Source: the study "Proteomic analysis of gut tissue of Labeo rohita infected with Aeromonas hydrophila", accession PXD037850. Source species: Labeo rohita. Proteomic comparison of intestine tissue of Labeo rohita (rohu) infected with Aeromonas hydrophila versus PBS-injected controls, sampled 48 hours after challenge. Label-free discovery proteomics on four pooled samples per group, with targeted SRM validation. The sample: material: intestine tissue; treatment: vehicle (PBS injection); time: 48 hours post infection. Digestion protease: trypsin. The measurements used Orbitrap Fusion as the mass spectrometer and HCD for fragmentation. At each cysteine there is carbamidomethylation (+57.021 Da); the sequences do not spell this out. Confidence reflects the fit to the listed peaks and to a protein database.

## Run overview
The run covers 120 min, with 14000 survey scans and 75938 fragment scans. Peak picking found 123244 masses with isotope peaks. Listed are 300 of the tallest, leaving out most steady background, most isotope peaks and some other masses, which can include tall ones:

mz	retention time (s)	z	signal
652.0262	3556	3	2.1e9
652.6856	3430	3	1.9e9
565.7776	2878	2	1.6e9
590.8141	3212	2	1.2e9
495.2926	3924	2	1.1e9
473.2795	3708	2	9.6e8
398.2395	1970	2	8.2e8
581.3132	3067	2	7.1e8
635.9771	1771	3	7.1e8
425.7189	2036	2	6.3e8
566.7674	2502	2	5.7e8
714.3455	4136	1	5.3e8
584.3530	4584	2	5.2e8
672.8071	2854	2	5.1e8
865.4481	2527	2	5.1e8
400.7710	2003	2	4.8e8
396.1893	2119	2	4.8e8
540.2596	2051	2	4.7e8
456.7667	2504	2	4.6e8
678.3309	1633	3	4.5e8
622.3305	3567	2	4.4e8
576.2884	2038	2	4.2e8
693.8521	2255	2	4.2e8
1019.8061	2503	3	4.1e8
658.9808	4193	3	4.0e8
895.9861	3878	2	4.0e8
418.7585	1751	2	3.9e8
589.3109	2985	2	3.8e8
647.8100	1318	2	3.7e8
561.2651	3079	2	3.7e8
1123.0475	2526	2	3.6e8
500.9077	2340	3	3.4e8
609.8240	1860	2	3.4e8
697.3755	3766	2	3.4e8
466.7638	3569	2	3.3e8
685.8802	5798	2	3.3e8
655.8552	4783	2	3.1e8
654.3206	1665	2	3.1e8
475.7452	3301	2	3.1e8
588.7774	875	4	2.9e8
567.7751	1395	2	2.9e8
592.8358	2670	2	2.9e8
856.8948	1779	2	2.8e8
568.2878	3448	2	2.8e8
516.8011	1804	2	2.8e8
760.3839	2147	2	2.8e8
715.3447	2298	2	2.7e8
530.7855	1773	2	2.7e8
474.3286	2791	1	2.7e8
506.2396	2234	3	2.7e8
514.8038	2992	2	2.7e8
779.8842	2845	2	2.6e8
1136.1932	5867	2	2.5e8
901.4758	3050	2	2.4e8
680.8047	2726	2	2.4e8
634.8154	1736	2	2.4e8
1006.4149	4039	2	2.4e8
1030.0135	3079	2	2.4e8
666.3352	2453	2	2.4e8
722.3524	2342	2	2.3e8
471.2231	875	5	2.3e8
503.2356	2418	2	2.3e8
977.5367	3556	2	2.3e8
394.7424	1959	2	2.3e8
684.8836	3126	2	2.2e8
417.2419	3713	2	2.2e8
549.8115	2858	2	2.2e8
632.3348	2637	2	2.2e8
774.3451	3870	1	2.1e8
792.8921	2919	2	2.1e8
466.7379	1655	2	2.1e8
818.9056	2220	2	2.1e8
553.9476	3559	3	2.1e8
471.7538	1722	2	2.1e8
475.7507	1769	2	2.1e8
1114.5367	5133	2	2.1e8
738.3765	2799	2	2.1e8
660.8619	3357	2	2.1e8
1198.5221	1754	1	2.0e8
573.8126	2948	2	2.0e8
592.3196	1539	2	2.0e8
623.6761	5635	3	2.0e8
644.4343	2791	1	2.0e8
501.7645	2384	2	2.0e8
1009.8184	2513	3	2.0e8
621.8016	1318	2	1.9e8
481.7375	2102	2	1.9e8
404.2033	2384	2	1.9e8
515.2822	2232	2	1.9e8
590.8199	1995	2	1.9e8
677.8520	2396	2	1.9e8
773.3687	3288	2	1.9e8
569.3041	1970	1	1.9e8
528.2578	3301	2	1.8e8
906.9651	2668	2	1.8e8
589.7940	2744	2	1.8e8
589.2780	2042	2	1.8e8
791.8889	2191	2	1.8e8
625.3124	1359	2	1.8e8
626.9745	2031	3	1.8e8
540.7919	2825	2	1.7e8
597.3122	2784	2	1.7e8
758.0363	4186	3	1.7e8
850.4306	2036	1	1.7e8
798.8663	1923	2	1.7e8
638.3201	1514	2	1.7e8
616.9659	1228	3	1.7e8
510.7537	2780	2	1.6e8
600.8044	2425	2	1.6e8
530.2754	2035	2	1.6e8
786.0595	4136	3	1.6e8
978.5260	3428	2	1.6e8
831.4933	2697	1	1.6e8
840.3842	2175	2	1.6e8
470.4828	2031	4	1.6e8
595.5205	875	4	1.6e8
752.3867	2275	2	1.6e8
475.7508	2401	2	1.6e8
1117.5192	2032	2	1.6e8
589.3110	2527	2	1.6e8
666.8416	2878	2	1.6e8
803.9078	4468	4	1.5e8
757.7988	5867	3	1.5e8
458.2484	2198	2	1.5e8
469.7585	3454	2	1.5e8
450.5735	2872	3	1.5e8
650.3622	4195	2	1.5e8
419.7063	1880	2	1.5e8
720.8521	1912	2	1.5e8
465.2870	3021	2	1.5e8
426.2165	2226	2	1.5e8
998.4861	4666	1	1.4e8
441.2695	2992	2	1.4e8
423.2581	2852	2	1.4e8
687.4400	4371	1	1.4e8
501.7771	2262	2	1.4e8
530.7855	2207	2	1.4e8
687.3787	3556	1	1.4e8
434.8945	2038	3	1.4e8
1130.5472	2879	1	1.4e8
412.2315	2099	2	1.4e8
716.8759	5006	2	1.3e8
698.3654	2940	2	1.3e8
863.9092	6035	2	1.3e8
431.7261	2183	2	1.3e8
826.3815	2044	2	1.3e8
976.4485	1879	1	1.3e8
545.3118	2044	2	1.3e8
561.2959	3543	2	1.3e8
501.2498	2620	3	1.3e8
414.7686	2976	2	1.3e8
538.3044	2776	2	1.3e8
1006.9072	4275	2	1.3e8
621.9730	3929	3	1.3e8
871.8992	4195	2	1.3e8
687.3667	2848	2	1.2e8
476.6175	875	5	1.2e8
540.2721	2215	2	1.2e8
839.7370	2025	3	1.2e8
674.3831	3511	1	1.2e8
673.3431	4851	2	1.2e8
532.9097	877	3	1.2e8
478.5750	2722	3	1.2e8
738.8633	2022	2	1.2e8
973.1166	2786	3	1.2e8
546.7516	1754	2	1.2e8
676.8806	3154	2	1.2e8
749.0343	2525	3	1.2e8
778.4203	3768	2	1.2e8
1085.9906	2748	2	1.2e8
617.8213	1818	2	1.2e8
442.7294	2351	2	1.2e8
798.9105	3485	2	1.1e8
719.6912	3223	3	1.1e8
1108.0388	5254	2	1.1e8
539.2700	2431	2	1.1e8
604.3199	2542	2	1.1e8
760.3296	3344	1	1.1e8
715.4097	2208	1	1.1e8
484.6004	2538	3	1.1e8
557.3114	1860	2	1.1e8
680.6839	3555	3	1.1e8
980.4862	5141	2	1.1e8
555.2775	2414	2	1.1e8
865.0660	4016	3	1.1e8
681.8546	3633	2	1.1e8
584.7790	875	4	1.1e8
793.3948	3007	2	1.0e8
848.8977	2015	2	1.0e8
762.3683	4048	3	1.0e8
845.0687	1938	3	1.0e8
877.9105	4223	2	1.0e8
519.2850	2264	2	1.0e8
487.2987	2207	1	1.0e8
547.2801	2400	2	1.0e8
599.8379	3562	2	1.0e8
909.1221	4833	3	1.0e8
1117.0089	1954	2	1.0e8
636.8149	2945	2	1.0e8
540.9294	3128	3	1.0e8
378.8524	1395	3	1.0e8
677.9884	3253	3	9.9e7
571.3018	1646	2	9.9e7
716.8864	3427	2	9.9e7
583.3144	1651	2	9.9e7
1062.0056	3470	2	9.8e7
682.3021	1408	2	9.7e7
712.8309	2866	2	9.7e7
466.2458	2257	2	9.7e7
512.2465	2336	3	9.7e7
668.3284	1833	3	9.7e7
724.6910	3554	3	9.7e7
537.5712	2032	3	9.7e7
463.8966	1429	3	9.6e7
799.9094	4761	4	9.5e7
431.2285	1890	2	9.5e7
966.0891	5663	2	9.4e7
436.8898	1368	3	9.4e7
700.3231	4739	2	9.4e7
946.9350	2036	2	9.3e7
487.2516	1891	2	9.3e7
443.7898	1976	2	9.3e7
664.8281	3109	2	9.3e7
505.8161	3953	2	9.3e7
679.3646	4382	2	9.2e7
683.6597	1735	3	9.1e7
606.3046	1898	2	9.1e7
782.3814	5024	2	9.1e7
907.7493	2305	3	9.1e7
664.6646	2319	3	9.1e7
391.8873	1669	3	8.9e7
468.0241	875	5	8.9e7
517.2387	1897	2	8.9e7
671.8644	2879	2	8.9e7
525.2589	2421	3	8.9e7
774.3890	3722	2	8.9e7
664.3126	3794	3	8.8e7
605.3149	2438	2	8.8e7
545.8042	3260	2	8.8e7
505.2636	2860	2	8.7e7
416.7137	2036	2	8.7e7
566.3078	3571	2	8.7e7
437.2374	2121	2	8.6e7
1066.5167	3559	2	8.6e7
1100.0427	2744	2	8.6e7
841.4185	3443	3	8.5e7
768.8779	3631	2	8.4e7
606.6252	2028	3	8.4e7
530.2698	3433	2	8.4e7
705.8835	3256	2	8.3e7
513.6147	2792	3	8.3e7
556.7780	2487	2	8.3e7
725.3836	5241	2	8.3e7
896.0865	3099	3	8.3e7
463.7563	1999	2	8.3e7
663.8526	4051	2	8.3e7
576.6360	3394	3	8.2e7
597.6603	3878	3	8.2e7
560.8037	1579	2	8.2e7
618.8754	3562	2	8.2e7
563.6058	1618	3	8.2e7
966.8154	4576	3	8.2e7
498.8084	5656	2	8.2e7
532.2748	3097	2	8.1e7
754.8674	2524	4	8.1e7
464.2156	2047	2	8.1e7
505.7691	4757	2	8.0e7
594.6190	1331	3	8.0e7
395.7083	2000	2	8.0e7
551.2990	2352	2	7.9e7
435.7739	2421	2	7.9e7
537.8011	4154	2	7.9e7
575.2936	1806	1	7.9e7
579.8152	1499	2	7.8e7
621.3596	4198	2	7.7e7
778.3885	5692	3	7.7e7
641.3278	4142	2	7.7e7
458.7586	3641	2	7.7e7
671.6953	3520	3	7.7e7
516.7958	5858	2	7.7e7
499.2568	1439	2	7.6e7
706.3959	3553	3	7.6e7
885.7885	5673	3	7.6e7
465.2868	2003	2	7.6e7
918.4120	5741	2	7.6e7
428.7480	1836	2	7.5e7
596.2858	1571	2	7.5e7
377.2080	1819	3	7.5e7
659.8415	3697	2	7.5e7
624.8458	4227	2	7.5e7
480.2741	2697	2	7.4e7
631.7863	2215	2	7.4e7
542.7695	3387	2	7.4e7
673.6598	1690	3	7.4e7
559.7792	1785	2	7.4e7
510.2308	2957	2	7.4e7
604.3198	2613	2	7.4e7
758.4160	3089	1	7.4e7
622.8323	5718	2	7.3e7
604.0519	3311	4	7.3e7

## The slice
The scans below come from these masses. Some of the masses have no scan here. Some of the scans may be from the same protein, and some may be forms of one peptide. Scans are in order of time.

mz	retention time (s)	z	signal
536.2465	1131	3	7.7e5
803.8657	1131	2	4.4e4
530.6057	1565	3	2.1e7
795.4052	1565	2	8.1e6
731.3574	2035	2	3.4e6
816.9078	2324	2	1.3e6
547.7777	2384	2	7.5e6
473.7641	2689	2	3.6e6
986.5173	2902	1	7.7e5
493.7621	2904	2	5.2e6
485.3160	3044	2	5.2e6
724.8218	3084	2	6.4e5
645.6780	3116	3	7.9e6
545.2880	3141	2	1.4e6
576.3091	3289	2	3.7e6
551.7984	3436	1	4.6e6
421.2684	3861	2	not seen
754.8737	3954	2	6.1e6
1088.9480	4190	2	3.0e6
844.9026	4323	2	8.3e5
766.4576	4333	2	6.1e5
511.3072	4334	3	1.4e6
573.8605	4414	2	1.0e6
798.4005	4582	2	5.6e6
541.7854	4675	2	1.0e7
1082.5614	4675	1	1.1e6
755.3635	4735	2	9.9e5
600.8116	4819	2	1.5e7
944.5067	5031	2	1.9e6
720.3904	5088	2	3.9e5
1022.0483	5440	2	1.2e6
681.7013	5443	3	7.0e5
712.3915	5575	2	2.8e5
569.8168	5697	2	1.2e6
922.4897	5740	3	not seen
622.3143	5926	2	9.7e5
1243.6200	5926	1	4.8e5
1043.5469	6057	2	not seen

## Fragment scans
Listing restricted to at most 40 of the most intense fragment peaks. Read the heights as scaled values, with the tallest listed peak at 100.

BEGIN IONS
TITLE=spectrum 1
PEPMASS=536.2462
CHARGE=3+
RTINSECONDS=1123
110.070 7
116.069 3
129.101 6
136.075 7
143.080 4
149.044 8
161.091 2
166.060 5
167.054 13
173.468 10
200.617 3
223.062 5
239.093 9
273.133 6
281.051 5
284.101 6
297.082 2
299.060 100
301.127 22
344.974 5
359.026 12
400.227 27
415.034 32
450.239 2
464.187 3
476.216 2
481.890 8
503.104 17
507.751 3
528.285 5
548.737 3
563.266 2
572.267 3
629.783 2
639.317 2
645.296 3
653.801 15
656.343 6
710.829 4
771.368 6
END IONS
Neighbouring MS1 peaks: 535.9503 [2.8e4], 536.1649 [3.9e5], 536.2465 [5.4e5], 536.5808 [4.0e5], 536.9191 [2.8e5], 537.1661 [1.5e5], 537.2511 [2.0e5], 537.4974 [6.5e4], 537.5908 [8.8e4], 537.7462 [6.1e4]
Best candidate: YHYEDKDGAQPAGR (confidence 99%)
From: Aflatoxin B1 aldehyde reductase member 4-like protein (ROHU_010207, A0A498LVN3)
Fragment annotation:
y4	400.227
y4^2+	200.617
y5	528.285
y7	656.343
y8	771.368
y9^2+	450.239
y10^2+	507.751
y11^2+	572.267
y12^2+	653.801
y13^3+	481.890
b2	301.127
b3	464.187
y7-NH3	639.317
y11-H2O^2+	563.266
a2	273.133
immonium H	110.070
immonium Y	136.075

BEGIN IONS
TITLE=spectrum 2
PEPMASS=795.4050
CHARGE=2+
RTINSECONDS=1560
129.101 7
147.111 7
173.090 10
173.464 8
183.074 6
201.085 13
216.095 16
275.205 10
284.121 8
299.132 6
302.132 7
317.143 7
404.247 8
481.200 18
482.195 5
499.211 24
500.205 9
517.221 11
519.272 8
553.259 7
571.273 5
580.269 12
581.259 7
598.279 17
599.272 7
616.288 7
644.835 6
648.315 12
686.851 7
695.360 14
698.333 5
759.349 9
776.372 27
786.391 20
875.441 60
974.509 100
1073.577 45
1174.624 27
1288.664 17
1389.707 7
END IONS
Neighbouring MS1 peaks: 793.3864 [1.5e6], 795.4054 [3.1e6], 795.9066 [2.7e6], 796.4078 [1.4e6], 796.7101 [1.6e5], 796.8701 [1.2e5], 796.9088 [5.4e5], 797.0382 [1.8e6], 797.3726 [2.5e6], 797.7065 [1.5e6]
Best candidate: EATNTVVVQEDEKK (confidence 99%)
From: Protein disulfide-isomerase (H4Q32_018388, A0ABQ8LC66)
Fragment annotation:
y1	147.111
y2	275.205
y3	404.247
y4	519.272
y5	648.315
y6	776.372
y7	875.441
y8	974.509
y9	1073.577
y10	1174.624
y11	1288.664
y11^2+	644.835
y12	1389.707
y12^2+	695.360
b2	201.085
b3	302.132
b5	517.221
b6	616.288
y1-H2O	129.101
y6-NH3	759.349
y12-NH3^2+	686.851
b2-H2O	183.074
b3-H2O	284.121
b5-H2O	499.211
b6-H2O	598.279
b7-NH3	698.333
a2	173.090
prec-H2O^2+	786.391
int. TN	216.095
int. TNT-H2O	299.132
int. TNT	317.143

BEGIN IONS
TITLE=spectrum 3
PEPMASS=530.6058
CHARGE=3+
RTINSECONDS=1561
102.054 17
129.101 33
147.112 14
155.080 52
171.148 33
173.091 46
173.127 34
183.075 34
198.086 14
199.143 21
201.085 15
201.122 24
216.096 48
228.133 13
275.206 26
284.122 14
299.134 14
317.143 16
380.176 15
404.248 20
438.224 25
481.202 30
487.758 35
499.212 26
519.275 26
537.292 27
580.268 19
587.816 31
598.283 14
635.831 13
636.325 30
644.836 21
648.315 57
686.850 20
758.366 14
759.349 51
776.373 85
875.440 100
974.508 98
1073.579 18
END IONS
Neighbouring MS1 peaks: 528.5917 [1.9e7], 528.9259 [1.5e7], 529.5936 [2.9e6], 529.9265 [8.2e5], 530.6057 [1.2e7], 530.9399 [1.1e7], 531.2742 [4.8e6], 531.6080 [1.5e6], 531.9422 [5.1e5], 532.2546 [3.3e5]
The same neutral mass as scan 2, in a different charge state and at about the same time. Recurring here: that scan's y3, y4, y5, y6, y7, y8, y9 and y11^2+.
Best candidate: EATNTVVVQEDEKK (confidence 99%)
From: Protein disulfide-isomerase (H4Q32_018388, A0ABQ8LC66)
Fragment annotation:
y1	147.112
y2	275.206
y3	404.248
y4	519.275
y5	648.315
y6	776.373
y7	875.440
y7^2+	438.224
y8	974.508
y8^2+	487.758
y9	1073.579
y9^2+	537.292
y10^2+	587.816
y11^2+	644.836
b2	201.085
y1-H2O	129.101
y6-H2O	758.366
y6-NH3	759.349
y6-NH3^2+	380.176
y11-H2O^2+	635.831
y11-NH3^2+	636.325
y12-NH3^2+	686.850
b2-H2O	183.075
b3-H2O	284.122
b5-H2O	499.212
b6-H2O	598.283
a1	102.054
a2	173.091
int. VV-CO	171.148
int. TV-CO	173.127
int. TN-H2O	198.086
int. VV	199.143
int. TV	201.122
int. TN	216.096
int. VQ	228.133
int. TNT-H2O	299.134
int. TNT	317.143

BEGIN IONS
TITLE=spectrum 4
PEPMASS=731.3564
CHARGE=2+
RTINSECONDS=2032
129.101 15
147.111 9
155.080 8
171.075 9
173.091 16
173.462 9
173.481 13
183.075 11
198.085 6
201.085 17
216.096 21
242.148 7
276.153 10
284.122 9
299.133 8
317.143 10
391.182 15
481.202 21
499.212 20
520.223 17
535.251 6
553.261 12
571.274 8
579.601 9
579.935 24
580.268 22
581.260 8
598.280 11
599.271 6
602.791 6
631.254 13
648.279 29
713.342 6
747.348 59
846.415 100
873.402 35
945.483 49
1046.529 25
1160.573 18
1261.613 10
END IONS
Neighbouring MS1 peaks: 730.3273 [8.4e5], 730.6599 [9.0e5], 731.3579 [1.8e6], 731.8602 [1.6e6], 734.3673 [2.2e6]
Compared with scan 2, this peptide measures about 128.10 Da lighter. The peaks in common include that scan's b2 and y1. Moved by the same mass: that scan's y3 to 276.153 (y2 here), y4 to 391.182 (y3 here), y5 to 520.223 (y4 here), y6 to 648.279 (y5 here), y7 to 747.348 (y6 here).
Best candidate: EATNTVVVQEDEK (confidence 99%)
From: Protein disulfide-isomerase (H4Q32_018388, A0ABQ8LC66)
Fragment annotation:
y1	147.111
y2	276.153
y3	391.182
y4	520.223
y5	648.279
y6	747.348
y7	846.415
y8	945.483
y9	1046.529
y10	1160.573
y11	1261.613
b2	201.085
y1-H2O	129.101
y5-NH3	631.254
b2-H2O	183.075
b3-H2O	284.122
b5-H2O	499.212
b6-H2O	598.280
a2	173.091
int. TN-H2O	198.085
int. TN	216.096
int. TNT-H2O	299.133
int. TNT	317.143

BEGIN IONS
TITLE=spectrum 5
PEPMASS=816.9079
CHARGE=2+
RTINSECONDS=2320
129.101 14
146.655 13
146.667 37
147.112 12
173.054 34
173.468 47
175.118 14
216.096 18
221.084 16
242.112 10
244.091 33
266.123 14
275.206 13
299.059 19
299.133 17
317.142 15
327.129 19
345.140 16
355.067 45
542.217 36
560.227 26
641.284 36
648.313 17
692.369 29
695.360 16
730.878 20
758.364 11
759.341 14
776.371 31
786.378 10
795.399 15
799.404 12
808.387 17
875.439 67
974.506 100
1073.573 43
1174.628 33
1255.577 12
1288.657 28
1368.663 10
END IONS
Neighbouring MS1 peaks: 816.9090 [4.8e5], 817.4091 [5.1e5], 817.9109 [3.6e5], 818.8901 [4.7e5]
Compared with scan 3, the neutral mass is about 43.01 Da heavier. Shared peaks include scan 3's y1, y2, y5, y6, y7, y8 and y9. Moved by the same mass: scan 3's b2 to 244.091.
Best candidate: (carb)-EATNTVVVQEDEKK (confidence 90%)
From: Protein disulfide-isomerase (H4Q32_018388, A0ABQ8LC66)
Fragment annotation:
y1	147.112
y2	275.206
y5	648.313
y6	776.371
y7	875.439
y8	974.506
y9	1073.573
y10	1174.628
y11	1288.657
y12^2+	695.360
y13^2+	730.878
b1	173.054
b2	244.091
b3	345.140
b5	560.227
b7	758.364
y1-H2O	129.101
y6-NH3	759.341
b3-H2O	327.129
b5-H2O	542.217
b6-H2O	641.284
a2	216.096
a3	317.142
prec-NH3^2+	808.387

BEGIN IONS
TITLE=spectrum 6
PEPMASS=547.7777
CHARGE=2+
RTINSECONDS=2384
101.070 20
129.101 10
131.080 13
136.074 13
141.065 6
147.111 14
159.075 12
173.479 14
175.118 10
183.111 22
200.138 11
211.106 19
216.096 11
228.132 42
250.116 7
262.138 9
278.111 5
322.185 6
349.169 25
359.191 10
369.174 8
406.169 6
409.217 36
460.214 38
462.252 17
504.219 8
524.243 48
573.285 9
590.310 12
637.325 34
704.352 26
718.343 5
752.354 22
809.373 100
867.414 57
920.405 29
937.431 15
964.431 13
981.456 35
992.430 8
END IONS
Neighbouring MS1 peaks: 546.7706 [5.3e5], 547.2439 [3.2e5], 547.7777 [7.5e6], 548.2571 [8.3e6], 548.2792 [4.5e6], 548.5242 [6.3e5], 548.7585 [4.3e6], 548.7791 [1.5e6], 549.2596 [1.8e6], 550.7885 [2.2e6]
Best candidate: LNYNQLSDK (confidence 99%)
From: Interleukin family protein (ROHU_023479, A0A498MSP0)
Fragment annotation:
y1	147.111
y2	262.138
y3	349.169
y4	462.252
y5	590.310
y6	704.352
y7	867.414
y8	981.456
b2	228.132
y1-H2O	129.101
y5-NH3	573.285
y8-NH3	964.431
b2-NH3	211.106
a2	200.138
int. YNQ	406.169
immonium Q	101.070
immonium Y	136.074
Probably co-isolated: ASQGDIDSFR, 2+, precursor 548.26. Ions: b2 159.075, y1 175.118, y2 322.185, y3 409.217, y4 524.243, y5 637.325, y6 752.354, y7 809.373, y8 937.431

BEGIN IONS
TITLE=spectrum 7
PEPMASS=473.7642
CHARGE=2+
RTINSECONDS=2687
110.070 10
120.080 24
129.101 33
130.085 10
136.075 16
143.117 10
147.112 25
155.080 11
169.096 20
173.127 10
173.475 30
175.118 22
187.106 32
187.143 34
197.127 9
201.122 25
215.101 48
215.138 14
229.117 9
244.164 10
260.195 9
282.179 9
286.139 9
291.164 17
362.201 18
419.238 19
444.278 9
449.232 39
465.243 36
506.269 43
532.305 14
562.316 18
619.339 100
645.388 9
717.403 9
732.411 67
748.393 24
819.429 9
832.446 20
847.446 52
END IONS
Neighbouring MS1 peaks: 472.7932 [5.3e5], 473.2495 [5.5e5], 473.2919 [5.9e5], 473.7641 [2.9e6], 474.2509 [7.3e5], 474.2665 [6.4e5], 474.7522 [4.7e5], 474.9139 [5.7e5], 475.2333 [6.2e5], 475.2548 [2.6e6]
Best candidate: VDLGLSAGSK (confidence 99%)
From: H/ACA ribonucleoprotein complex subunit 2 (ROHU_012010, A0A498LPL2)
Fragment annotation:
y1	147.112
y3	291.164
y4	362.201
y5	449.232
y6	562.316
y7	619.339
y9	847.446
b2	215.101
y1-H2O	129.101
y1-NH3	130.085
a2	187.106
prec-NH3^2+	465.243
int. LS-CO	173.127
int. LS	201.122
int. DL	229.117
int. DLG	286.139

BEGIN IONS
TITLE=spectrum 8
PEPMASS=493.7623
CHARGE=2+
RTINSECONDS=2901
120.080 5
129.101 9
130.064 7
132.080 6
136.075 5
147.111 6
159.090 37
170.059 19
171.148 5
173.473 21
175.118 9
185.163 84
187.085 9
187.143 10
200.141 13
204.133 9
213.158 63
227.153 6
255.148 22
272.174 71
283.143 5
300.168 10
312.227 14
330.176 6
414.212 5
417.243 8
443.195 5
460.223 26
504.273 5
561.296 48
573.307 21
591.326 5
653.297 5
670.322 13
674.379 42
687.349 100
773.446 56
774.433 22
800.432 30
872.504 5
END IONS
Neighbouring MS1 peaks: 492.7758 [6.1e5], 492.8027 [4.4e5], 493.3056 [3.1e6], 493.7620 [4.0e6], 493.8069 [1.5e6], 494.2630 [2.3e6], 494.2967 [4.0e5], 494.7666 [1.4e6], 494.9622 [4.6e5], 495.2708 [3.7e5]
Best candidate: WINLGNNR (confidence 99%)
From: Interleukin family protein (ROHU_023479, A0A498MSP0)
Fragment annotation:
y1	175.118
y4	460.223
y5	573.307
y6	687.349
y7	800.432
b2	300.168
b3	414.212
y4-NH3	443.195
y6-NH3	670.322
a2	272.174
immonium W	159.090
Probably co-isolated: LVVLGSGGVGK, 2+, precursor 493.31. Ions: y1 147.111, y2 204.133, b2 213.158, b3 312.227, y5 417.243, y6 504.273, y7 561.296, y8 674.379, y9 773.446

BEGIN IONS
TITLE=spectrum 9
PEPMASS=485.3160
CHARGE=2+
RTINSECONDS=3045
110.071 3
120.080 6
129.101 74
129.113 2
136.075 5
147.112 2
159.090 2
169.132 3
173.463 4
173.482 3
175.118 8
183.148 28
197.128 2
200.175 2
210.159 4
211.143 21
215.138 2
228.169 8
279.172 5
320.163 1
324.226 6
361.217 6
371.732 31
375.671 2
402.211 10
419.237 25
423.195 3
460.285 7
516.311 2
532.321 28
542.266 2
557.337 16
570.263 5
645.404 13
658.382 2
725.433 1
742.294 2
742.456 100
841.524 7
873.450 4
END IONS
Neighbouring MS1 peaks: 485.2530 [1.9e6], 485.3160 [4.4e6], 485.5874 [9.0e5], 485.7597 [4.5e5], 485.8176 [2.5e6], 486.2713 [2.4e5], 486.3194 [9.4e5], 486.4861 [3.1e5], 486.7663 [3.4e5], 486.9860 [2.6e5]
Best candidate: KVPIIPFR (confidence 99%)
From: Interleukin family protein (ROHU_023479, A0A498MSP0)
Fragment annotation:
y1	175.118
y3	419.237
y4	532.321
y5	645.404
y6	742.456
y6^2+	371.732
y7	841.524
b2	228.169
y3-NH3	402.211
y6-NH3	725.433
b2-H2O	210.159
b2-NH3	211.143
a2	200.175
int. VP-CO	169.132
int. VP	197.128
int. PII	324.226
immonium F	120.080
immonium R	129.113
Probably co-isolated: LGHDFPETPVSVR, 3+, precursor 485.25. Ions: y3 361.217, b4 423.195, y4 460.285, y5 557.337, b5 570.263, y6 658.382

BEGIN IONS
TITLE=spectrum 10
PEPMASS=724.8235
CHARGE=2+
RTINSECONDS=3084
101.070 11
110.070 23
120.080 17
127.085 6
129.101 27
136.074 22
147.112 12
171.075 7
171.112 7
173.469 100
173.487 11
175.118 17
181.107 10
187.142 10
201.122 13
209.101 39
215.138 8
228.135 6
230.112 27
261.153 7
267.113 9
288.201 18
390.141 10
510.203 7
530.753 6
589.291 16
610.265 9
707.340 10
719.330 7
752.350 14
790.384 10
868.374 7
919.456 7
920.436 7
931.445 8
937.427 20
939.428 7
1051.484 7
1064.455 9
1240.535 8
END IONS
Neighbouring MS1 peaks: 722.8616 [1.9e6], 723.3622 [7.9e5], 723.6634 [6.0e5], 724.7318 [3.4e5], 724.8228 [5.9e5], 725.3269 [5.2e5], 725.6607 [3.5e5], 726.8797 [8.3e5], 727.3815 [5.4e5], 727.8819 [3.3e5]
Best candidate: HAWDLVAHECPN (confidence 65%)
From: Aflatoxin B1 aldehyde reductase member 4-like protein (ROHU_010207, A0A498LVN3), if the peptide is right
Fragment annotation:
y2	230.112
y3	390.141
y8	939.428
y10	1240.535
b2	209.101
b4	510.203
b10^2+	610.265
a2	181.107
immonium H	110.070

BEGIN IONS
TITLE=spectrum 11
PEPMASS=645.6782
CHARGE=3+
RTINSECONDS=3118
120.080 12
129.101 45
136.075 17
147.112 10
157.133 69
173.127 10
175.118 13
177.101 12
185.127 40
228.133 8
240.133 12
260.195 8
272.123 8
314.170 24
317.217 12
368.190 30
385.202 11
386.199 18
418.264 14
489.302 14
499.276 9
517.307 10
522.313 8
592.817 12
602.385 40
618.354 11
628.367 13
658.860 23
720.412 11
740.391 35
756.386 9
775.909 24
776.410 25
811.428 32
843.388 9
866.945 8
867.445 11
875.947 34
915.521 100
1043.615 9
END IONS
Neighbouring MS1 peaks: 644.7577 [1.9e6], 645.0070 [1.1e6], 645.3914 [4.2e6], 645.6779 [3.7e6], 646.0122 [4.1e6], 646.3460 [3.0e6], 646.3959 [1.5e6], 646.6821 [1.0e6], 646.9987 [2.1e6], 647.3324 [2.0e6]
Best candidate: ALEAAYGSEKPSLTSAAIR (confidence 99%)
From: Aflatoxin B1 aldehyde reductase member 4-like protein (ROHU_010207, A0A498LVN3)
Fragment annotation:
y1	175.118
y5	517.307
y6	618.354
y9	915.521
y10	1043.615
y10^2+	522.313
y13^2+	658.860
y14^2+	740.391
y15^2+	775.909
y16^2+	811.428
y17^2+	875.947
b2	185.127
b3	314.170
b4	385.202
y17-H2O^2+	866.945
a2	157.133
int. EAA	272.123
immonium Y	136.075
y15^2+ iso1	776.410
y17-H2O^2+ iso1	867.445

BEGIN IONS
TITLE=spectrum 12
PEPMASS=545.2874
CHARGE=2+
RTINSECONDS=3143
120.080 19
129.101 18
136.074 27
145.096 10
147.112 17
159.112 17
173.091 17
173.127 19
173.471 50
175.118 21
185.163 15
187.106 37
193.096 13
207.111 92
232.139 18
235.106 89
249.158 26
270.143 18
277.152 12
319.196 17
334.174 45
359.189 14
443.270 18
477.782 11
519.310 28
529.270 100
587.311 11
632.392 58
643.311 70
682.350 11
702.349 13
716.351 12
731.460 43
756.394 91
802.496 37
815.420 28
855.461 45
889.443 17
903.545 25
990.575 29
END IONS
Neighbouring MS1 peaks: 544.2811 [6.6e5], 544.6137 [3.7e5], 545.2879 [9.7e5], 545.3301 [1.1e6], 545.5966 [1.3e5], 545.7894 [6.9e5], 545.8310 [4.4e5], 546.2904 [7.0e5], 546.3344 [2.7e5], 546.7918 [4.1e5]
Best candidate: SFVLNPAEGR (confidence 99%)
From: Complement C3-like protein (ROHU_003908, A0A498NT12)
Fragment annotation:
y1	175.118
y2	232.139
y5	529.270
y6	643.311
y7	756.394
y8	855.461
b2	235.106
b3	334.174
a2	207.111
immonium F	120.080
Probably co-isolated: VSTAVLSITAK, 2+, precursor 545.33. Ions: y1 147.112, b2 187.106, y3 319.196, b4 359.189, y5 519.310, y6 632.392, y7 731.460, y8 802.496, y9 903.545, y10 990.575

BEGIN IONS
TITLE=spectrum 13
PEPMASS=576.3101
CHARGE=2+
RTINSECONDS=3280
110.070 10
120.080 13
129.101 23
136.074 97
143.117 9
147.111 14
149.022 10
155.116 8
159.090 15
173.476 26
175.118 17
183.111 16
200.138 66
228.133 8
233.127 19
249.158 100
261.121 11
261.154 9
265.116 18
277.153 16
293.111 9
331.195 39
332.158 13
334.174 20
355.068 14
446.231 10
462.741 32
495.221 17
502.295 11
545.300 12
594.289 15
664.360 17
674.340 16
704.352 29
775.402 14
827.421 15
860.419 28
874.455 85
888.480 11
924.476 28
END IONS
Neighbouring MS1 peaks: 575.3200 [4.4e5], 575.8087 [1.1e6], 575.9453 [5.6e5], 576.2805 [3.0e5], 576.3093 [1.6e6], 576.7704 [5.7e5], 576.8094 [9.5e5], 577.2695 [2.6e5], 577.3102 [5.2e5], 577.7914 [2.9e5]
Best candidate: NLPYAYVPSK (confidence 99%)
From: H/ACA ribonucleoprotein complex subunit 2 (ROHU_012010, A0A498LPL2)
Fragment annotation:
y1	147.111
y3	331.195
y6	664.360
y7	827.421
y8	924.476
y8^2+	462.741
b2	228.133
y1-H2O	129.101
a2	200.138
int. PYA	332.158
int. PYAY	495.221
int. PYAYV	594.289
immonium Y	136.074
Probably co-isolated: YIGISDLQNK, 2+, precursor 575.81. Ions: y2 261.154, b2 277.153, b3 334.174, y4 502.295, y6 704.352, y8 874.455

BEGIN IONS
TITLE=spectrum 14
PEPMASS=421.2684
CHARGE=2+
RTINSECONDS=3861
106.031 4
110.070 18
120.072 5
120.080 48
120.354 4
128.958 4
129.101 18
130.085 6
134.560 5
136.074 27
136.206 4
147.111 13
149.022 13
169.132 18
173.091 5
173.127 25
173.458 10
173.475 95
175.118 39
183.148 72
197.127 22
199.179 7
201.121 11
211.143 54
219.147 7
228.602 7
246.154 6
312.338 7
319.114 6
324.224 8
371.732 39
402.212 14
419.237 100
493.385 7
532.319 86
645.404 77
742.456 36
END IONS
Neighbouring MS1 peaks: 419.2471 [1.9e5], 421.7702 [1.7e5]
Against scan 9, the neutral mass is about 128.10 Da lighter. The peaks in common include that scan's y1, y3, y4, y5, y6 and y6^2+.
Best candidate: VPIIPFR (confidence 99%)
From: Interleukin family protein (ROHU_023479, A0A498MSP0)
Fragment annotation:
y1	175.118
y3	419.237
y4	532.319
y5	645.404
y6	742.456
y6^2+	371.732
b2	197.127
y3-NH3	402.212
a2	169.132
int. PI-CO	183.148
int. PI	211.143
int. PII	324.224
immonium F	120.080

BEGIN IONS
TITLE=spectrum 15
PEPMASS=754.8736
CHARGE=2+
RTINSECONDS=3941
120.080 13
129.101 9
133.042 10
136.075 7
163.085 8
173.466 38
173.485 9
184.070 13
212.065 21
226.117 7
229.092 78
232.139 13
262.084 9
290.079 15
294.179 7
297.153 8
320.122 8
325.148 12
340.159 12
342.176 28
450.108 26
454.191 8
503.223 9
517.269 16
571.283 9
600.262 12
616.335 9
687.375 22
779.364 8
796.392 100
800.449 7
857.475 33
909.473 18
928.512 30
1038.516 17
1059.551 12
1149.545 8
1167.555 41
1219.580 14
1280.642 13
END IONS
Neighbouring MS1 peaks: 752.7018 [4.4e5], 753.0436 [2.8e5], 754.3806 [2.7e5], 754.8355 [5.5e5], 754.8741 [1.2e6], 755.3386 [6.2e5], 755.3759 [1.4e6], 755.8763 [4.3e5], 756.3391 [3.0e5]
Best candidate: NNIEEIPQNYFK (confidence 99%)
From: Interleukin family protein (ROHU_023479, A0A498MSP0)
Fragment annotation:
y2	294.179
y4	571.283
y6	796.392
y7	909.473
y8	1038.516
y9	1167.555
y10	1280.642
b2	229.092
b3	342.176
b5	600.262
y1-H2O	129.101
y6-NH3	779.364
y9-H2O	1149.545
b2-NH3	212.065
b3-NH3	325.148
b4-NH3	454.191
int. PQ	226.117
int. PQN	340.159
int. PQNY	503.223
immonium F	120.080
immonium Y	136.075
Probably co-isolated: CECMAGLAVGLDGR, 2+, precursor 754.84. Ions: y2 232.139, b2 290.079, b3 450.108, y5 517.269, y6 616.335, y7 687.375, y9 857.475, y10 928.512, y11 1059.551, y12 1219.580

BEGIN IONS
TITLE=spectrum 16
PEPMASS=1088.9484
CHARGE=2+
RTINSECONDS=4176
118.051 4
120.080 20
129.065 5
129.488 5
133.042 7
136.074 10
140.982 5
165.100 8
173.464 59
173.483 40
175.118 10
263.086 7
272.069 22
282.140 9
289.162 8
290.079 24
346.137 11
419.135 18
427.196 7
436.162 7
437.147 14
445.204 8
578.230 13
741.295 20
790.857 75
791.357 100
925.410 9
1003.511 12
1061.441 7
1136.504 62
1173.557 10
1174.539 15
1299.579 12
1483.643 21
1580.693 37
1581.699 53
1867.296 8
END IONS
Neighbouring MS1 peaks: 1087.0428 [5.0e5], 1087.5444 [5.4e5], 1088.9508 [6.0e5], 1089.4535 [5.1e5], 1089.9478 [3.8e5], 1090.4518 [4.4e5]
Best candidate: ECFCPPSYPNALYCENR (confidence 99%)
From: Interleukin family protein (ROHU_023479, A0A498MSP0)
Fragment annotation:
y1	175.118
y2	289.162
y4	578.230
y5	741.295
y7	925.410
y9	1136.504
y10	1299.579
y12	1483.643
y13	1580.693
y13^2+	790.857
b2	290.079
b3	437.147
b2-H2O	272.069
b3-H2O	419.135
int. PPS	282.140
int. PPSY	445.204
immonium F	120.080
immonium C(cam)	133.042
immonium Y	136.074
y13^2+ iso1	791.357
y13 iso1	1581.699

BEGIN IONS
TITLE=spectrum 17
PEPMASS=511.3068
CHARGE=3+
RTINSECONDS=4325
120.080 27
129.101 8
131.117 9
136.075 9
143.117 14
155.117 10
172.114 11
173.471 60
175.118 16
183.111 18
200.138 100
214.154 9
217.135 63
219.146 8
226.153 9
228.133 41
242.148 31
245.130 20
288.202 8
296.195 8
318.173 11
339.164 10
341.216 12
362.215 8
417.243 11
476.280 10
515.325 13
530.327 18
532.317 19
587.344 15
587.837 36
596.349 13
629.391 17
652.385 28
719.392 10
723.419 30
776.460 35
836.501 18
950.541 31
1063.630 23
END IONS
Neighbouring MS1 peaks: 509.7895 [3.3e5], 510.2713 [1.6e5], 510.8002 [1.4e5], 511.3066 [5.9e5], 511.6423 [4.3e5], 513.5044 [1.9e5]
Best candidate: NLIQLNLAHNILR (confidence 99%)
From: Interleukin family protein (ROHU_023479, A0A498MSP0)
Fragment annotation:
y1	175.118
y2	288.202
y4	515.325
y5	652.385
y6	723.419
y6^2+	362.215
y7	836.501
y8	950.541
y9	1063.630
y9^2+	532.317
y10^2+	596.349
b2	228.133
b3	341.216
y10-NH3^2+	587.837
a2	200.138
int. IQ-CO	214.154
int. IQ	242.148
Probably co-isolated: MLFVLVNGK, 2+, precursor 510.80. Ions: b2 245.130, y3 318.173, y4 417.243, y5 530.327, y6 629.391, y7 776.460

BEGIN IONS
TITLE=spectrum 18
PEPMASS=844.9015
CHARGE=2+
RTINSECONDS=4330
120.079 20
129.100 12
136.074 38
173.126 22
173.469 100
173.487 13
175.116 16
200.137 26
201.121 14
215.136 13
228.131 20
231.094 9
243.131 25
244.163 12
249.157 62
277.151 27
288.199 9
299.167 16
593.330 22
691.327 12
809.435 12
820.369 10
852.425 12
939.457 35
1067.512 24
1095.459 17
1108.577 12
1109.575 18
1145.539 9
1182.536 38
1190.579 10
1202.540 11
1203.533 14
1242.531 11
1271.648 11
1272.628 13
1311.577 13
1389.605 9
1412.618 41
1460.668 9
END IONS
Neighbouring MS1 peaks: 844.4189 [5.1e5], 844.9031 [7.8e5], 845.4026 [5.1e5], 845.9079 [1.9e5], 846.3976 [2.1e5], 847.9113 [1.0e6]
Best candidate: YITEDQSCVSAFLR (confidence 99%)
From: Complement C3-like protein (ROHU_003908, A0A498NT12)
Fragment annotation:
y1	175.116
y2	288.199
y5	593.330
y7	852.425
y8	939.457
y9	1067.512
y10	1182.536
y11	1311.577
y12	1412.618
b2	277.151
a2	249.157
immonium F	120.079
immonium Y	136.074

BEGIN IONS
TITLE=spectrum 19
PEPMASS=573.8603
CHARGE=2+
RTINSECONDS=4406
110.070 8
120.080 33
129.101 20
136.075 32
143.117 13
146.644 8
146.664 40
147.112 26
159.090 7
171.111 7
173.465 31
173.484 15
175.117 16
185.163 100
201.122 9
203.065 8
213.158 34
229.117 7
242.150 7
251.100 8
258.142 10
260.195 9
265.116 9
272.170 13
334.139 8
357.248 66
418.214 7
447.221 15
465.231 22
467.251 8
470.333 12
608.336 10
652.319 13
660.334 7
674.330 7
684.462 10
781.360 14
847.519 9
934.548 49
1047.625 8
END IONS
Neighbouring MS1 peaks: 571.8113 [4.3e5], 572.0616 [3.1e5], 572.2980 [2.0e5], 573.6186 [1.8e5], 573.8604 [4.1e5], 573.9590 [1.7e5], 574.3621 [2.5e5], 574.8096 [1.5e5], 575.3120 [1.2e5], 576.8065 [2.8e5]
Best candidate: VISYTIIPLK (confidence 99%)
From: Complement C3-like protein (ROHU_003908, A0A498NT12)
Fragment annotation:
y1	147.112
y2	260.195
y3	357.248
y4	470.333
y6	684.462
y7	847.519
y8	934.548
b2	213.158
y1-H2O	129.101
a2	185.163
int. IS	201.122
int. SY	251.100
int. YT	265.116
int. ISYT	465.231
immonium Y	136.075

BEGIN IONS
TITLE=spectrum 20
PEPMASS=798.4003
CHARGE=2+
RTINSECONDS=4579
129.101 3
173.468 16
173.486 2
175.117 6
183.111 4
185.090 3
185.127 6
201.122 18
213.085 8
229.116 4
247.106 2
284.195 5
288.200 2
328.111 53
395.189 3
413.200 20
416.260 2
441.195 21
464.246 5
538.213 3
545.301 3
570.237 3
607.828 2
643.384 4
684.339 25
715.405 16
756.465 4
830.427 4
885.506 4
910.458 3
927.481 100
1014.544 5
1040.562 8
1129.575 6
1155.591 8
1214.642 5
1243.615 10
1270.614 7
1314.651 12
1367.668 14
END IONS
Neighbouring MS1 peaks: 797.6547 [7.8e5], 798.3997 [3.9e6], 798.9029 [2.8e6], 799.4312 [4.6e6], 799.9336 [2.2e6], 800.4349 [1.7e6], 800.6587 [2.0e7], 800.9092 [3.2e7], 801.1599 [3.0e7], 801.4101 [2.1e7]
Best candidate: EVPDDLPDGLEQLR (confidence 99%)
From: Interleukin family protein (ROHU_023479, A0A498MSP0)
Fragment annotation:
y1	175.117
y2	288.200
y3	416.260
y4	545.301
y6	715.405
y7	830.427
y8	927.481
y8^2+	464.246
y9	1040.562
y10	1155.591
y11	1270.614
y12	1367.668
y12^2+	684.339
b2	229.116
b4	441.195
y8-NH3	910.458
b5-H2O	538.213
a2	201.122
a4	413.200
int. PD-CO	185.090
int. PD	213.085
int. PDD	328.111

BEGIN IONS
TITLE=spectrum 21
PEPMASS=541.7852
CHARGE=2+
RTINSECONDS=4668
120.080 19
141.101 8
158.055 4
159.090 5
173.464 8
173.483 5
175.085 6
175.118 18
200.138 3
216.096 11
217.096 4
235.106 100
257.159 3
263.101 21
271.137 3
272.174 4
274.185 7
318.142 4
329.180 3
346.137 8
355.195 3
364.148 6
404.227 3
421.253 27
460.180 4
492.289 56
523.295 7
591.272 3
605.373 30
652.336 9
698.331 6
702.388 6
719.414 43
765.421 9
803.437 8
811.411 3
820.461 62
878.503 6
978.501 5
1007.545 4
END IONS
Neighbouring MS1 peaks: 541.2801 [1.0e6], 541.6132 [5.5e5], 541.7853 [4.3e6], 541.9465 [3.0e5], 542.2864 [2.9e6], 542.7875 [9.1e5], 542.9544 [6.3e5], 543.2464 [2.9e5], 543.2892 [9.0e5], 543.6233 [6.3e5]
Best candidate: DFTNLAFVR (confidence 99%)
From: Interleukin family protein (ROHU_023479, A0A498MSP0)
Fragment annotation:
y1	175.118
y2	274.185
y3	421.253
y4	492.289
y5	605.373
y6	719.414
y7	820.461
b2	263.101
b3	364.148
b5	591.272
y2-NH3	257.159
y3-NH3	404.227
y6-NH3	702.388
y7-NH3	803.437
b3-H2O	346.137
b4-H2O	460.180
a2	235.106
int. TN	216.096
int. TNL	329.180
immonium F	120.080
Probably co-isolated: IWDAEELLEGYKR, 3+, precursor 541.28. Ions: y4 523.295, y5 652.336, y6 765.421, y7 878.503, y8 1007.545

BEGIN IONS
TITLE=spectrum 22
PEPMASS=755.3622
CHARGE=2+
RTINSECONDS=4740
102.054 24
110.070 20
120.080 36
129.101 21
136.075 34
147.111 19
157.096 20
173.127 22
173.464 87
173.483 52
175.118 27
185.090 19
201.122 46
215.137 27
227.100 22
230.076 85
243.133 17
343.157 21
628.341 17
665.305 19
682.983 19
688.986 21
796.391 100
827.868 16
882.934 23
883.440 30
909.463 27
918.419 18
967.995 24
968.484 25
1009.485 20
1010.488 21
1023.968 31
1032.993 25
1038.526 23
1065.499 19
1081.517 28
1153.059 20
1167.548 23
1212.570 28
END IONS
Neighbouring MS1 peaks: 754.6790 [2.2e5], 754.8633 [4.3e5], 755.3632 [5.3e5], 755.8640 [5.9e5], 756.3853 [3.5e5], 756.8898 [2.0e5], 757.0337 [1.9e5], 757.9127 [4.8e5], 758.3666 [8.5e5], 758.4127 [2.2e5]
Against scan 15, this peptide measures about 0.98 Da heavier. The peaks in common include that scan's y6, y7, y8 and y9. Shifted by that mass: scan 15's b2 to 230.076, b3 to 343.157.
Best candidate: NN(deam)IEEIPQNYFK (confidence 50%); alternatively N(deam)NIEEIPQNYFK (confidence 20%)
From: Interleukin family protein (ROHU_023479, A0A498MSP0), if the peptide is right
Fragment annotation (top candidate):
y1	147.111
y6	796.391
y7	909.463
y8	1038.526
y9	1167.548
b2	230.076
b3	343.157
y1-H2O	129.101
immonium E	102.054
immonium F	120.080
immonium Y	136.075

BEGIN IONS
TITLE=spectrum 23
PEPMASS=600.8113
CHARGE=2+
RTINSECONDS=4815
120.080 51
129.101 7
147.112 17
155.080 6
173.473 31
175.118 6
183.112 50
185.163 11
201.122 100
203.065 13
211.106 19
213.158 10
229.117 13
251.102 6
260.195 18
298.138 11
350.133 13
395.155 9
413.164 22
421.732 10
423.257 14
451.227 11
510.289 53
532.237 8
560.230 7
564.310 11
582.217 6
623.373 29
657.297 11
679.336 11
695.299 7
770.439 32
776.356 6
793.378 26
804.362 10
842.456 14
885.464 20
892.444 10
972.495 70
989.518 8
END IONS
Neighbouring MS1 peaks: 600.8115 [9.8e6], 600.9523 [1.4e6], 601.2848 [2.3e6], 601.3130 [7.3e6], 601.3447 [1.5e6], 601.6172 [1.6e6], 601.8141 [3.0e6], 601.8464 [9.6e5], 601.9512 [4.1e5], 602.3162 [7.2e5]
Best candidate: EVSDFISYLK (confidence 99%)
From: Protein disulfide-isomerase (H4Q32_018388, A0ABQ8LC66)
Fragment annotation:
y1	147.112
y2	260.195
y3	423.257
y4	510.289
y5	623.373
y6	770.439
y7	885.464
y8	972.495
b2	229.117
y1-H2O	129.101
b2-H2O	211.106
b3-H2O	298.138
b4-H2O	413.164
b5-H2O	560.230
a2	201.122
int. SD	203.065
int. SY	251.102
int. SDF	350.133
immonium F	120.080

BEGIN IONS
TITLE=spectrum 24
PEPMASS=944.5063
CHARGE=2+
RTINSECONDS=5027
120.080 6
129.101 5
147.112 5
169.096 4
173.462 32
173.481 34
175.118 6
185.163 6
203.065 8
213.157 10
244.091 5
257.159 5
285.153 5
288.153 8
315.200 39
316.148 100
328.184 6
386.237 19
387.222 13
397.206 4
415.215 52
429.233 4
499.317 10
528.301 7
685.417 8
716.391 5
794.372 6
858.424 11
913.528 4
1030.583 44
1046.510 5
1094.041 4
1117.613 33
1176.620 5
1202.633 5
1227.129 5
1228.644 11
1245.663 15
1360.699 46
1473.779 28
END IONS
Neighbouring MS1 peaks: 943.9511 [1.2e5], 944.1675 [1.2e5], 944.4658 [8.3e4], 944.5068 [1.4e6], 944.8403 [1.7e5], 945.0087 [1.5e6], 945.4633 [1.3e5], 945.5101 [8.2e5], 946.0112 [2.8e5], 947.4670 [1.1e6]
Best candidate: SDLVIDQSPTFSVLAPAK (confidence 99%)
From: Complement C3-like protein (ROHU_003908, A0A498NT12)
Fragment annotation:
y1	147.112
y3	315.200
y4	386.237
y5	499.317
y7	685.417
y10	1030.583
y11	1117.613
y12	1245.663
y13	1360.699
y14	1473.779
b2	203.065
b3	316.148
b4	415.215
b5	528.301
b8	858.424
y1-H2O	129.101
y12-NH3	1228.644
b4-H2O	397.206
a3	288.153
a4	387.222
int. AP	169.096
int. LV-CO	185.163
int. LV	213.157
int. DQ	244.091
int. DLV	328.184
immonium F	120.080

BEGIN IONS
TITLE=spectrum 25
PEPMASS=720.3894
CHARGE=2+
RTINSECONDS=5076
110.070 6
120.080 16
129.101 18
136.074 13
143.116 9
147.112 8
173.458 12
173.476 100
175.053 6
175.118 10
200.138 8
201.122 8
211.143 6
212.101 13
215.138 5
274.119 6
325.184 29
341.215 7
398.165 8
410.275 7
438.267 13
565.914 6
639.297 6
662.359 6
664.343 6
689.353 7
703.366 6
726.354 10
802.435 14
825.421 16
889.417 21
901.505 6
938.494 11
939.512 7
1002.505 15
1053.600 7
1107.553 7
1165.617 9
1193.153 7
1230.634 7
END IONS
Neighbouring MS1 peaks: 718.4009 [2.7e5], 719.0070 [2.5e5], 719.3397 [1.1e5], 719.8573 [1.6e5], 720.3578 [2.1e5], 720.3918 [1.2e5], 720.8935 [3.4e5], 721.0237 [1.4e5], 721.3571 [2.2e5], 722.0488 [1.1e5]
Best candidate: LPNLLYLYM(ox)QR (confidence 99%)
From: Interleukin family protein (ROHU_023479, A0A498MSP0)
Fragment annotation:
y1	175.118
y5	726.354
y6	889.417
y7	1002.505
b2	211.143
b3	325.184
b4	438.267
y5-CH4SO	662.359
y6-CH4SO	825.421
a4	410.275
int. NLL	341.215
immonium Y	136.074

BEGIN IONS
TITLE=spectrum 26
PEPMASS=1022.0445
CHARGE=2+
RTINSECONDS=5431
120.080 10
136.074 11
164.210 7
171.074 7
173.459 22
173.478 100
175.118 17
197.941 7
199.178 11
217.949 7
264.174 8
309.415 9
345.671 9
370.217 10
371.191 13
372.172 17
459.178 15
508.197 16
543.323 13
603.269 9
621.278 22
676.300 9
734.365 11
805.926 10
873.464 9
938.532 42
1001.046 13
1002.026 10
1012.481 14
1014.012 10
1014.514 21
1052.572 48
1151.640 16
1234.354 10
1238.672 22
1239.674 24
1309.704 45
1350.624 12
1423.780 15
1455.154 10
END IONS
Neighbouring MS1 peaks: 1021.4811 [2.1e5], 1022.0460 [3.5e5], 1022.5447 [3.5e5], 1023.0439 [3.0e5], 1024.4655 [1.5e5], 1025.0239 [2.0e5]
Best candidate: SYQELIASVNPIANPLASR (confidence 99%)
From: H/ACA ribonucleoprotein complex subunit 2 (ROHU_012010, A0A498LPL2)
Fragment annotation:
y1	175.118
y5	543.323
y9	938.532
y10	1052.572
y11	1151.640
y12	1238.672
y13	1309.704
b4	508.197
b5	621.278
b6	734.365
b5-H2O	603.269
int. QEL	371.191
immonium Y	136.074
y12 iso1	1239.674

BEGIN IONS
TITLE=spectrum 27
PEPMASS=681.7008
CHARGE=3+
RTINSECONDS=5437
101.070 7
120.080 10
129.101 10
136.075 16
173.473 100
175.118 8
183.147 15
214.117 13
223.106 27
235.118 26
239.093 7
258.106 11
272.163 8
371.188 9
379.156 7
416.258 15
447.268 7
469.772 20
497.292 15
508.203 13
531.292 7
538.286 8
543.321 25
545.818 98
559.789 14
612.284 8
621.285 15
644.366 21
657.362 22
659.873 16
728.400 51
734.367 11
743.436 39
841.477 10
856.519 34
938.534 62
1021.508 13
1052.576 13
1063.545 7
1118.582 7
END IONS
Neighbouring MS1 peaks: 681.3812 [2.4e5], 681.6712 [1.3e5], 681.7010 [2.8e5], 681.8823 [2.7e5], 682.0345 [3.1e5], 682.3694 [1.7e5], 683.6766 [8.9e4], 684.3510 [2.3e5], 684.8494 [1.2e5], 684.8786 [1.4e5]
Same neutral mass as scan 26, in a different charge state and at about the same time. Shared peaks include that scan's b4, b5, b6, y1, y5, y9 and y10.
Best candidate: SYQELIASVNPIANPLASR (confidence 99%)
From: H/ACA ribonucleoprotein complex subunit 2 (ROHU_012010, A0A498LPL2)
Fragment annotation:
y1	175.118
y5	543.321
y5^2+	272.163
y6	657.362
y7	728.400
y8	841.477
y9	938.534
y9^2+	469.772
y10	1052.576
b3	379.156
b4	508.203
b5	621.285
b6	734.367
a2	223.106
int. QEL	371.188
immonium Q	101.070
immonium Y	136.075

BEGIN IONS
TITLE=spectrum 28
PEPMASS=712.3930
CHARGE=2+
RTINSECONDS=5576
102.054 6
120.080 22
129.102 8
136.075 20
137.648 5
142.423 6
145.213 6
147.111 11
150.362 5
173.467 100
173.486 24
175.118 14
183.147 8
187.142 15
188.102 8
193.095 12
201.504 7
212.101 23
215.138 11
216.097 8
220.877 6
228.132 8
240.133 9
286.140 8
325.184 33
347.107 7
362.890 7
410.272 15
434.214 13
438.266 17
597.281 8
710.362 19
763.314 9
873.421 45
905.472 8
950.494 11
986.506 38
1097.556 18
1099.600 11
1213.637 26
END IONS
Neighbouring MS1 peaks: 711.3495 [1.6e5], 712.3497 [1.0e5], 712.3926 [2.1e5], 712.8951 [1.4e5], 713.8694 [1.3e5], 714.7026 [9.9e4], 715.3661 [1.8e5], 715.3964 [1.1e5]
Compared with scan 25, this peptide measures about 15.99 Da lighter. The peaks in common include scan 25's b3, b4 and y1. Shifted by that mass: scan 25's y5 to 710.362, y6 to 873.421, y7 to 986.506.
Best candidate: LPNLLYLYMQR (confidence 99%)
From: Interleukin family protein (ROHU_023479, A0A498MSP0)
Fragment annotation:
y1	175.118
y3	434.214
y4	597.281
y5	710.362
y6	873.421
y7	986.506
y8	1099.600
y9	1213.637
b3	325.184
b4	438.266
a2	183.147
a4	410.272
immonium Y	136.075

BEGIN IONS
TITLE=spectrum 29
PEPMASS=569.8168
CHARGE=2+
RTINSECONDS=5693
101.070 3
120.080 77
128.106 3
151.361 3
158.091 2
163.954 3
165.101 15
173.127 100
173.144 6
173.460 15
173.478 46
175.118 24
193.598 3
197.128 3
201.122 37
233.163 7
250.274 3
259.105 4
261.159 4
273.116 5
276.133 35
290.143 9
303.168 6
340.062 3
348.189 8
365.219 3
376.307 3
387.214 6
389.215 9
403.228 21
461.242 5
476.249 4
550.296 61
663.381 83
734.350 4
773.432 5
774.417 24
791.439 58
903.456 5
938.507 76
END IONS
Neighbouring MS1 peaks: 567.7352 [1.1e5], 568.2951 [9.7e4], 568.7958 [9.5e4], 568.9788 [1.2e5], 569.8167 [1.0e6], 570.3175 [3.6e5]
Best candidate: SLFQLFLDR (confidence 99%)
From: Interleukin family protein (ROHU_023479, A0A498MSP0)
Fragment annotation:
y1	175.118
y2	290.143
y3	403.228
y4	550.296
y5	663.381
y6	791.439
y7	938.507
b2	201.122
b3	348.189
b4	476.249
y1-NH3	158.091
y2-NH3	273.116
y6-H2O	773.432
y6-NH3	774.417
y6-H2O^2+	387.214
y7-NH3^2+	461.242
a2	173.127
int. LF-CO	233.163
int. LF	261.159
int. FQ	276.133
int. LFQ	389.215
immonium Q	101.070
immonium F	120.080

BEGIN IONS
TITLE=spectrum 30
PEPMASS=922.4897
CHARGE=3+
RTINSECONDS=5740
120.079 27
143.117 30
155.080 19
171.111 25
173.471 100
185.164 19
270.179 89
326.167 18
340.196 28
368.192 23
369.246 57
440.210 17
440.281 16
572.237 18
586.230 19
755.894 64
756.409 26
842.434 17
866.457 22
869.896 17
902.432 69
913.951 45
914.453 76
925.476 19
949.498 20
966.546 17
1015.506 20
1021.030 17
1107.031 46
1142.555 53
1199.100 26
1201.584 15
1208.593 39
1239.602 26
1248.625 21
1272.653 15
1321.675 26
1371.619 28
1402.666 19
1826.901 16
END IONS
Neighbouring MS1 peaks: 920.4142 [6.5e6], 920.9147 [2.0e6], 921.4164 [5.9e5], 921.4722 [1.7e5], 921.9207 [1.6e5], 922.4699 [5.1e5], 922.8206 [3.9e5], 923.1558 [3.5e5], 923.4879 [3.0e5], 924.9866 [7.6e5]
Best candidate: GIVVLAGDTLPIDVYSHLPIVCEER (confidence 90%)
From: H/ACA ribonucleoprotein complex subunit 2 (ROHU_012010, A0A498LPL2)
Fragment annotation:
y7	902.432
y8	1015.506
y10	1239.602
y11	1402.666
y15	1826.901
y15^2+	913.951
y19^2+	1107.031
y20^2+	1142.555
y21^2+	1199.100
y22^2+	1248.625
b2	171.111
b3	270.179
b4	369.246
a2	143.117
int. PID	326.167
y15^2+ iso1	914.453

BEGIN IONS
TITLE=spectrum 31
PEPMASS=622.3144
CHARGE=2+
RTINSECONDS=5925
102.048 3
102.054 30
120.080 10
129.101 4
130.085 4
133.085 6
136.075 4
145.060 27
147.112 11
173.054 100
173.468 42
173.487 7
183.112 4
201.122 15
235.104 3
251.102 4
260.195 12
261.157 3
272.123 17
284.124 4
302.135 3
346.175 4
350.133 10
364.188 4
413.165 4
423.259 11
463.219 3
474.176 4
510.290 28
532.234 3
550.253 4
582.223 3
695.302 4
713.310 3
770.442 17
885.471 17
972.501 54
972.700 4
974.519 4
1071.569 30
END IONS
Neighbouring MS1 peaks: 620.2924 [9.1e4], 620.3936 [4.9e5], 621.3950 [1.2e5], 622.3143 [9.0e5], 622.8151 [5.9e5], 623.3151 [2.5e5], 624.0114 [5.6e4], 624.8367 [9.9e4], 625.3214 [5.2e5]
Against scan 23, the neutral mass is about 43.01 Da heavier. The peaks in common include that scan's y1, y2, y3, y4, y6, y7 and y8. Shifted by that mass: scan 23's b2 to 272.123.
Best candidate: (carb)-EVSDFISYLK (confidence 90%)
From: Protein disulfide-isomerase (H4Q32_018388, A0ABQ8LC66)
Fragment annotation:
y1	147.112
y2	260.195
y3	423.259
y4	510.290
y6	770.442
y7	885.471
y8	972.501
y9	1071.569
b1	173.054
b2	272.123
b4	474.176
y1-H2O	129.101
y1-NH3	130.085
a1	145.060
int. IS-H2O	183.112
int. IS	201.122
int. SY	251.102
int. FI	261.157
int. VSD-H2O	284.124
int. VSD	302.135
int. ISY-H2O	346.175
int. SDF	350.133
int. ISY	364.188
int. SDFI	463.219
immonium E	102.054
immonium F	120.080
immonium Y	136.075

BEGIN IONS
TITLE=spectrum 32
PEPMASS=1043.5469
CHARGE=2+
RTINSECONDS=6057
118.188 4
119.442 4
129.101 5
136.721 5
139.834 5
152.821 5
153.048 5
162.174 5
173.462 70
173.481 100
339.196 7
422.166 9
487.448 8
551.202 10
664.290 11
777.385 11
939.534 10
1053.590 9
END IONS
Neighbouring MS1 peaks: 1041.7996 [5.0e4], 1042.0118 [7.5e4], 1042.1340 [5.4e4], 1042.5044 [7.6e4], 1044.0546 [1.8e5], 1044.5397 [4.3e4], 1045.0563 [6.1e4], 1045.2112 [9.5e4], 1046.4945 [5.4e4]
Best candidate: not identified

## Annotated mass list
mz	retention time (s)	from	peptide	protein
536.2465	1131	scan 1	YHYEDKDGAQPAGR	Aflatoxin B1 aldehyde reductase member 4-like protein (A0A498LVN3)
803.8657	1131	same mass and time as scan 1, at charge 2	YHYEDKDGAQPAGR	Aflatoxin B1 aldehyde reductase member 4-like protein (A0A498LVN3)
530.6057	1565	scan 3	EATNTVVVQEDEKK	Protein disulfide-isomerase (A0ABQ8LC66)
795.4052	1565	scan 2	EATNTVVVQEDEKK	Protein disulfide-isomerase (A0ABQ8LC66)
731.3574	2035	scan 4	EATNTVVVQEDEK	Protein disulfide-isomerase (A0ABQ8LC66)
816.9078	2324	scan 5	(carb)-EATNTVVVQEDEKK	Protein disulfide-isomerase (A0ABQ8LC66)
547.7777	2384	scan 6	LNYNQLSDK	Interleukin family protein (A0A498MSP0)
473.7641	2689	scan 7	VDLGLSAGSK	H/ACA ribonucleoprotein complex subunit 2 (A0A498LPL2)
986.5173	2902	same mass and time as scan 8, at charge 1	WINLGNNR	Interleukin family protein (A0A498MSP0)
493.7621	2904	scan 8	WINLGNNR	Interleukin family protein (A0A498MSP0)
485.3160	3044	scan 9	KVPIIPFR	Interleukin family protein (A0A498MSP0)
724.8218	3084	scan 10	HAWDLVAHECPN (uncertain)	Aflatoxin B1 aldehyde reductase member 4-like protein (A0A498LVN3), if the peptide is right
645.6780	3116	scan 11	ALEAAYGSEKPSLTSAAIR	Aflatoxin B1 aldehyde reductase member 4-like protein (A0A498LVN3)
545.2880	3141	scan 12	SFVLNPAEGR	Complement C3-like protein (A0A498NT12)
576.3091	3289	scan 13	NLPYAYVPSK	H/ACA ribonucleoprotein complex subunit 2 (A0A498LPL2)
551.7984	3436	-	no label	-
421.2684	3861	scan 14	VPIIPFR	Interleukin family protein (A0A498MSP0)
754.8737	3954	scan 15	NNIEEIPQNYFK	Interleukin family protein (A0A498MSP0)
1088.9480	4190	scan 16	ECFCPPSYPNALYCENR	Interleukin family protein (A0A498MSP0)
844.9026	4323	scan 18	YITEDQSCVSAFLR	Complement C3-like protein (A0A498NT12)
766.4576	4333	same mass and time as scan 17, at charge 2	NLIQLNLAHNILR	Interleukin family protein (A0A498MSP0)
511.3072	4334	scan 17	NLIQLNLAHNILR	Interleukin family protein (A0A498MSP0)
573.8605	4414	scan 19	VISYTIIPLK	Complement C3-like protein (A0A498NT12)
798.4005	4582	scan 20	EVPDDLPDGLEQLR	Interleukin family protein (A0A498MSP0)
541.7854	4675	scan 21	DFTNLAFVR	Interleukin family protein (A0A498MSP0)
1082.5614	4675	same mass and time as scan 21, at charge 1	DFTNLAFVR	Interleukin family protein (A0A498MSP0)
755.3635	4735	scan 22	NN(deam)IEEIPQNYFK (uncertain)	Interleukin family protein (A0A498MSP0), if the peptide is right
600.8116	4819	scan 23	EVSDFISYLK	Protein disulfide-isomerase (A0ABQ8LC66)
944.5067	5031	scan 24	SDLVIDQSPTFSVLAPAK	Complement C3-like protein (A0A498NT12)
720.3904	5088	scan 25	LPNLLYLYM(ox)QR	Interleukin family protein (A0A498MSP0)
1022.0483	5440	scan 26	SYQELIASVNPIANPLASR	H/ACA ribonucleoprotein complex subunit 2 (A0A498LPL2)
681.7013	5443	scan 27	SYQELIASVNPIANPLASR	H/ACA ribonucleoprotein complex subunit 2 (A0A498LPL2)
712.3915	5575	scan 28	LPNLLYLYMQR	Interleukin family protein (A0A498MSP0)
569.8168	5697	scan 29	SLFQLFLDR	Interleukin family protein (A0A498MSP0)
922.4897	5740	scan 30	GIVVLAGDTLPIDVYSHLPIVCEER	H/ACA ribonucleoprotein complex subunit 2 (A0A498LPL2)
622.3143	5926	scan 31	(carb)-EVSDFISYLK	Protein disulfide-isomerase (A0ABQ8LC66)
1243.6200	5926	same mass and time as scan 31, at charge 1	(carb)-EVSDFISYLK	Protein disulfide-isomerase (A0ABQ8LC66)
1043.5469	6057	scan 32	no label	-

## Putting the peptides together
- Scans 1 and 11: 2 peptides of Aflatoxin B1 aldehyde reductase member 4-like protein (ROHU_010207, A0A498LVN3). These scans cover residues 166-179 and 208-226 of its 288 residues. Scan 10 may belong here too.
- Scans 2, 3, 4, 5, 23 and 31: 3 peptides of Protein disulfide-isomerase (H4Q32_018388, A0ABQ8LC66). These scans cover residues 527-536 and 538-551 of its 560 residues.
- Scans 6, 8, 9, 14, 15, 16, 17, 20, 21, 25, 28 and 29: 11 peptides of Interleukin family protein (ROHU_023479, A0A498MSP0). These scans cover residues 78-94, 98-105, 132-139, 151-161, 166-179, 224-236 and 245-283 of its 647 residues. Scan 22 may belong here too.
- Scans 7, 13, 26, 27 and 30: 4 peptides of H/ACA ribonucleoprotein complex subunit 2 (ROHU_012010, A0A498LPL2). These scans cover residues 20-38 and 74-118 of its 150 residues.
- Scans 12, 18, 19 and 24: 4 peptides of Complement C3-like protein (ROHU_003908, A0A498NT12). These scans cover residues 19-36, 596-609, 823-832 and 871-880 of its 886 residues.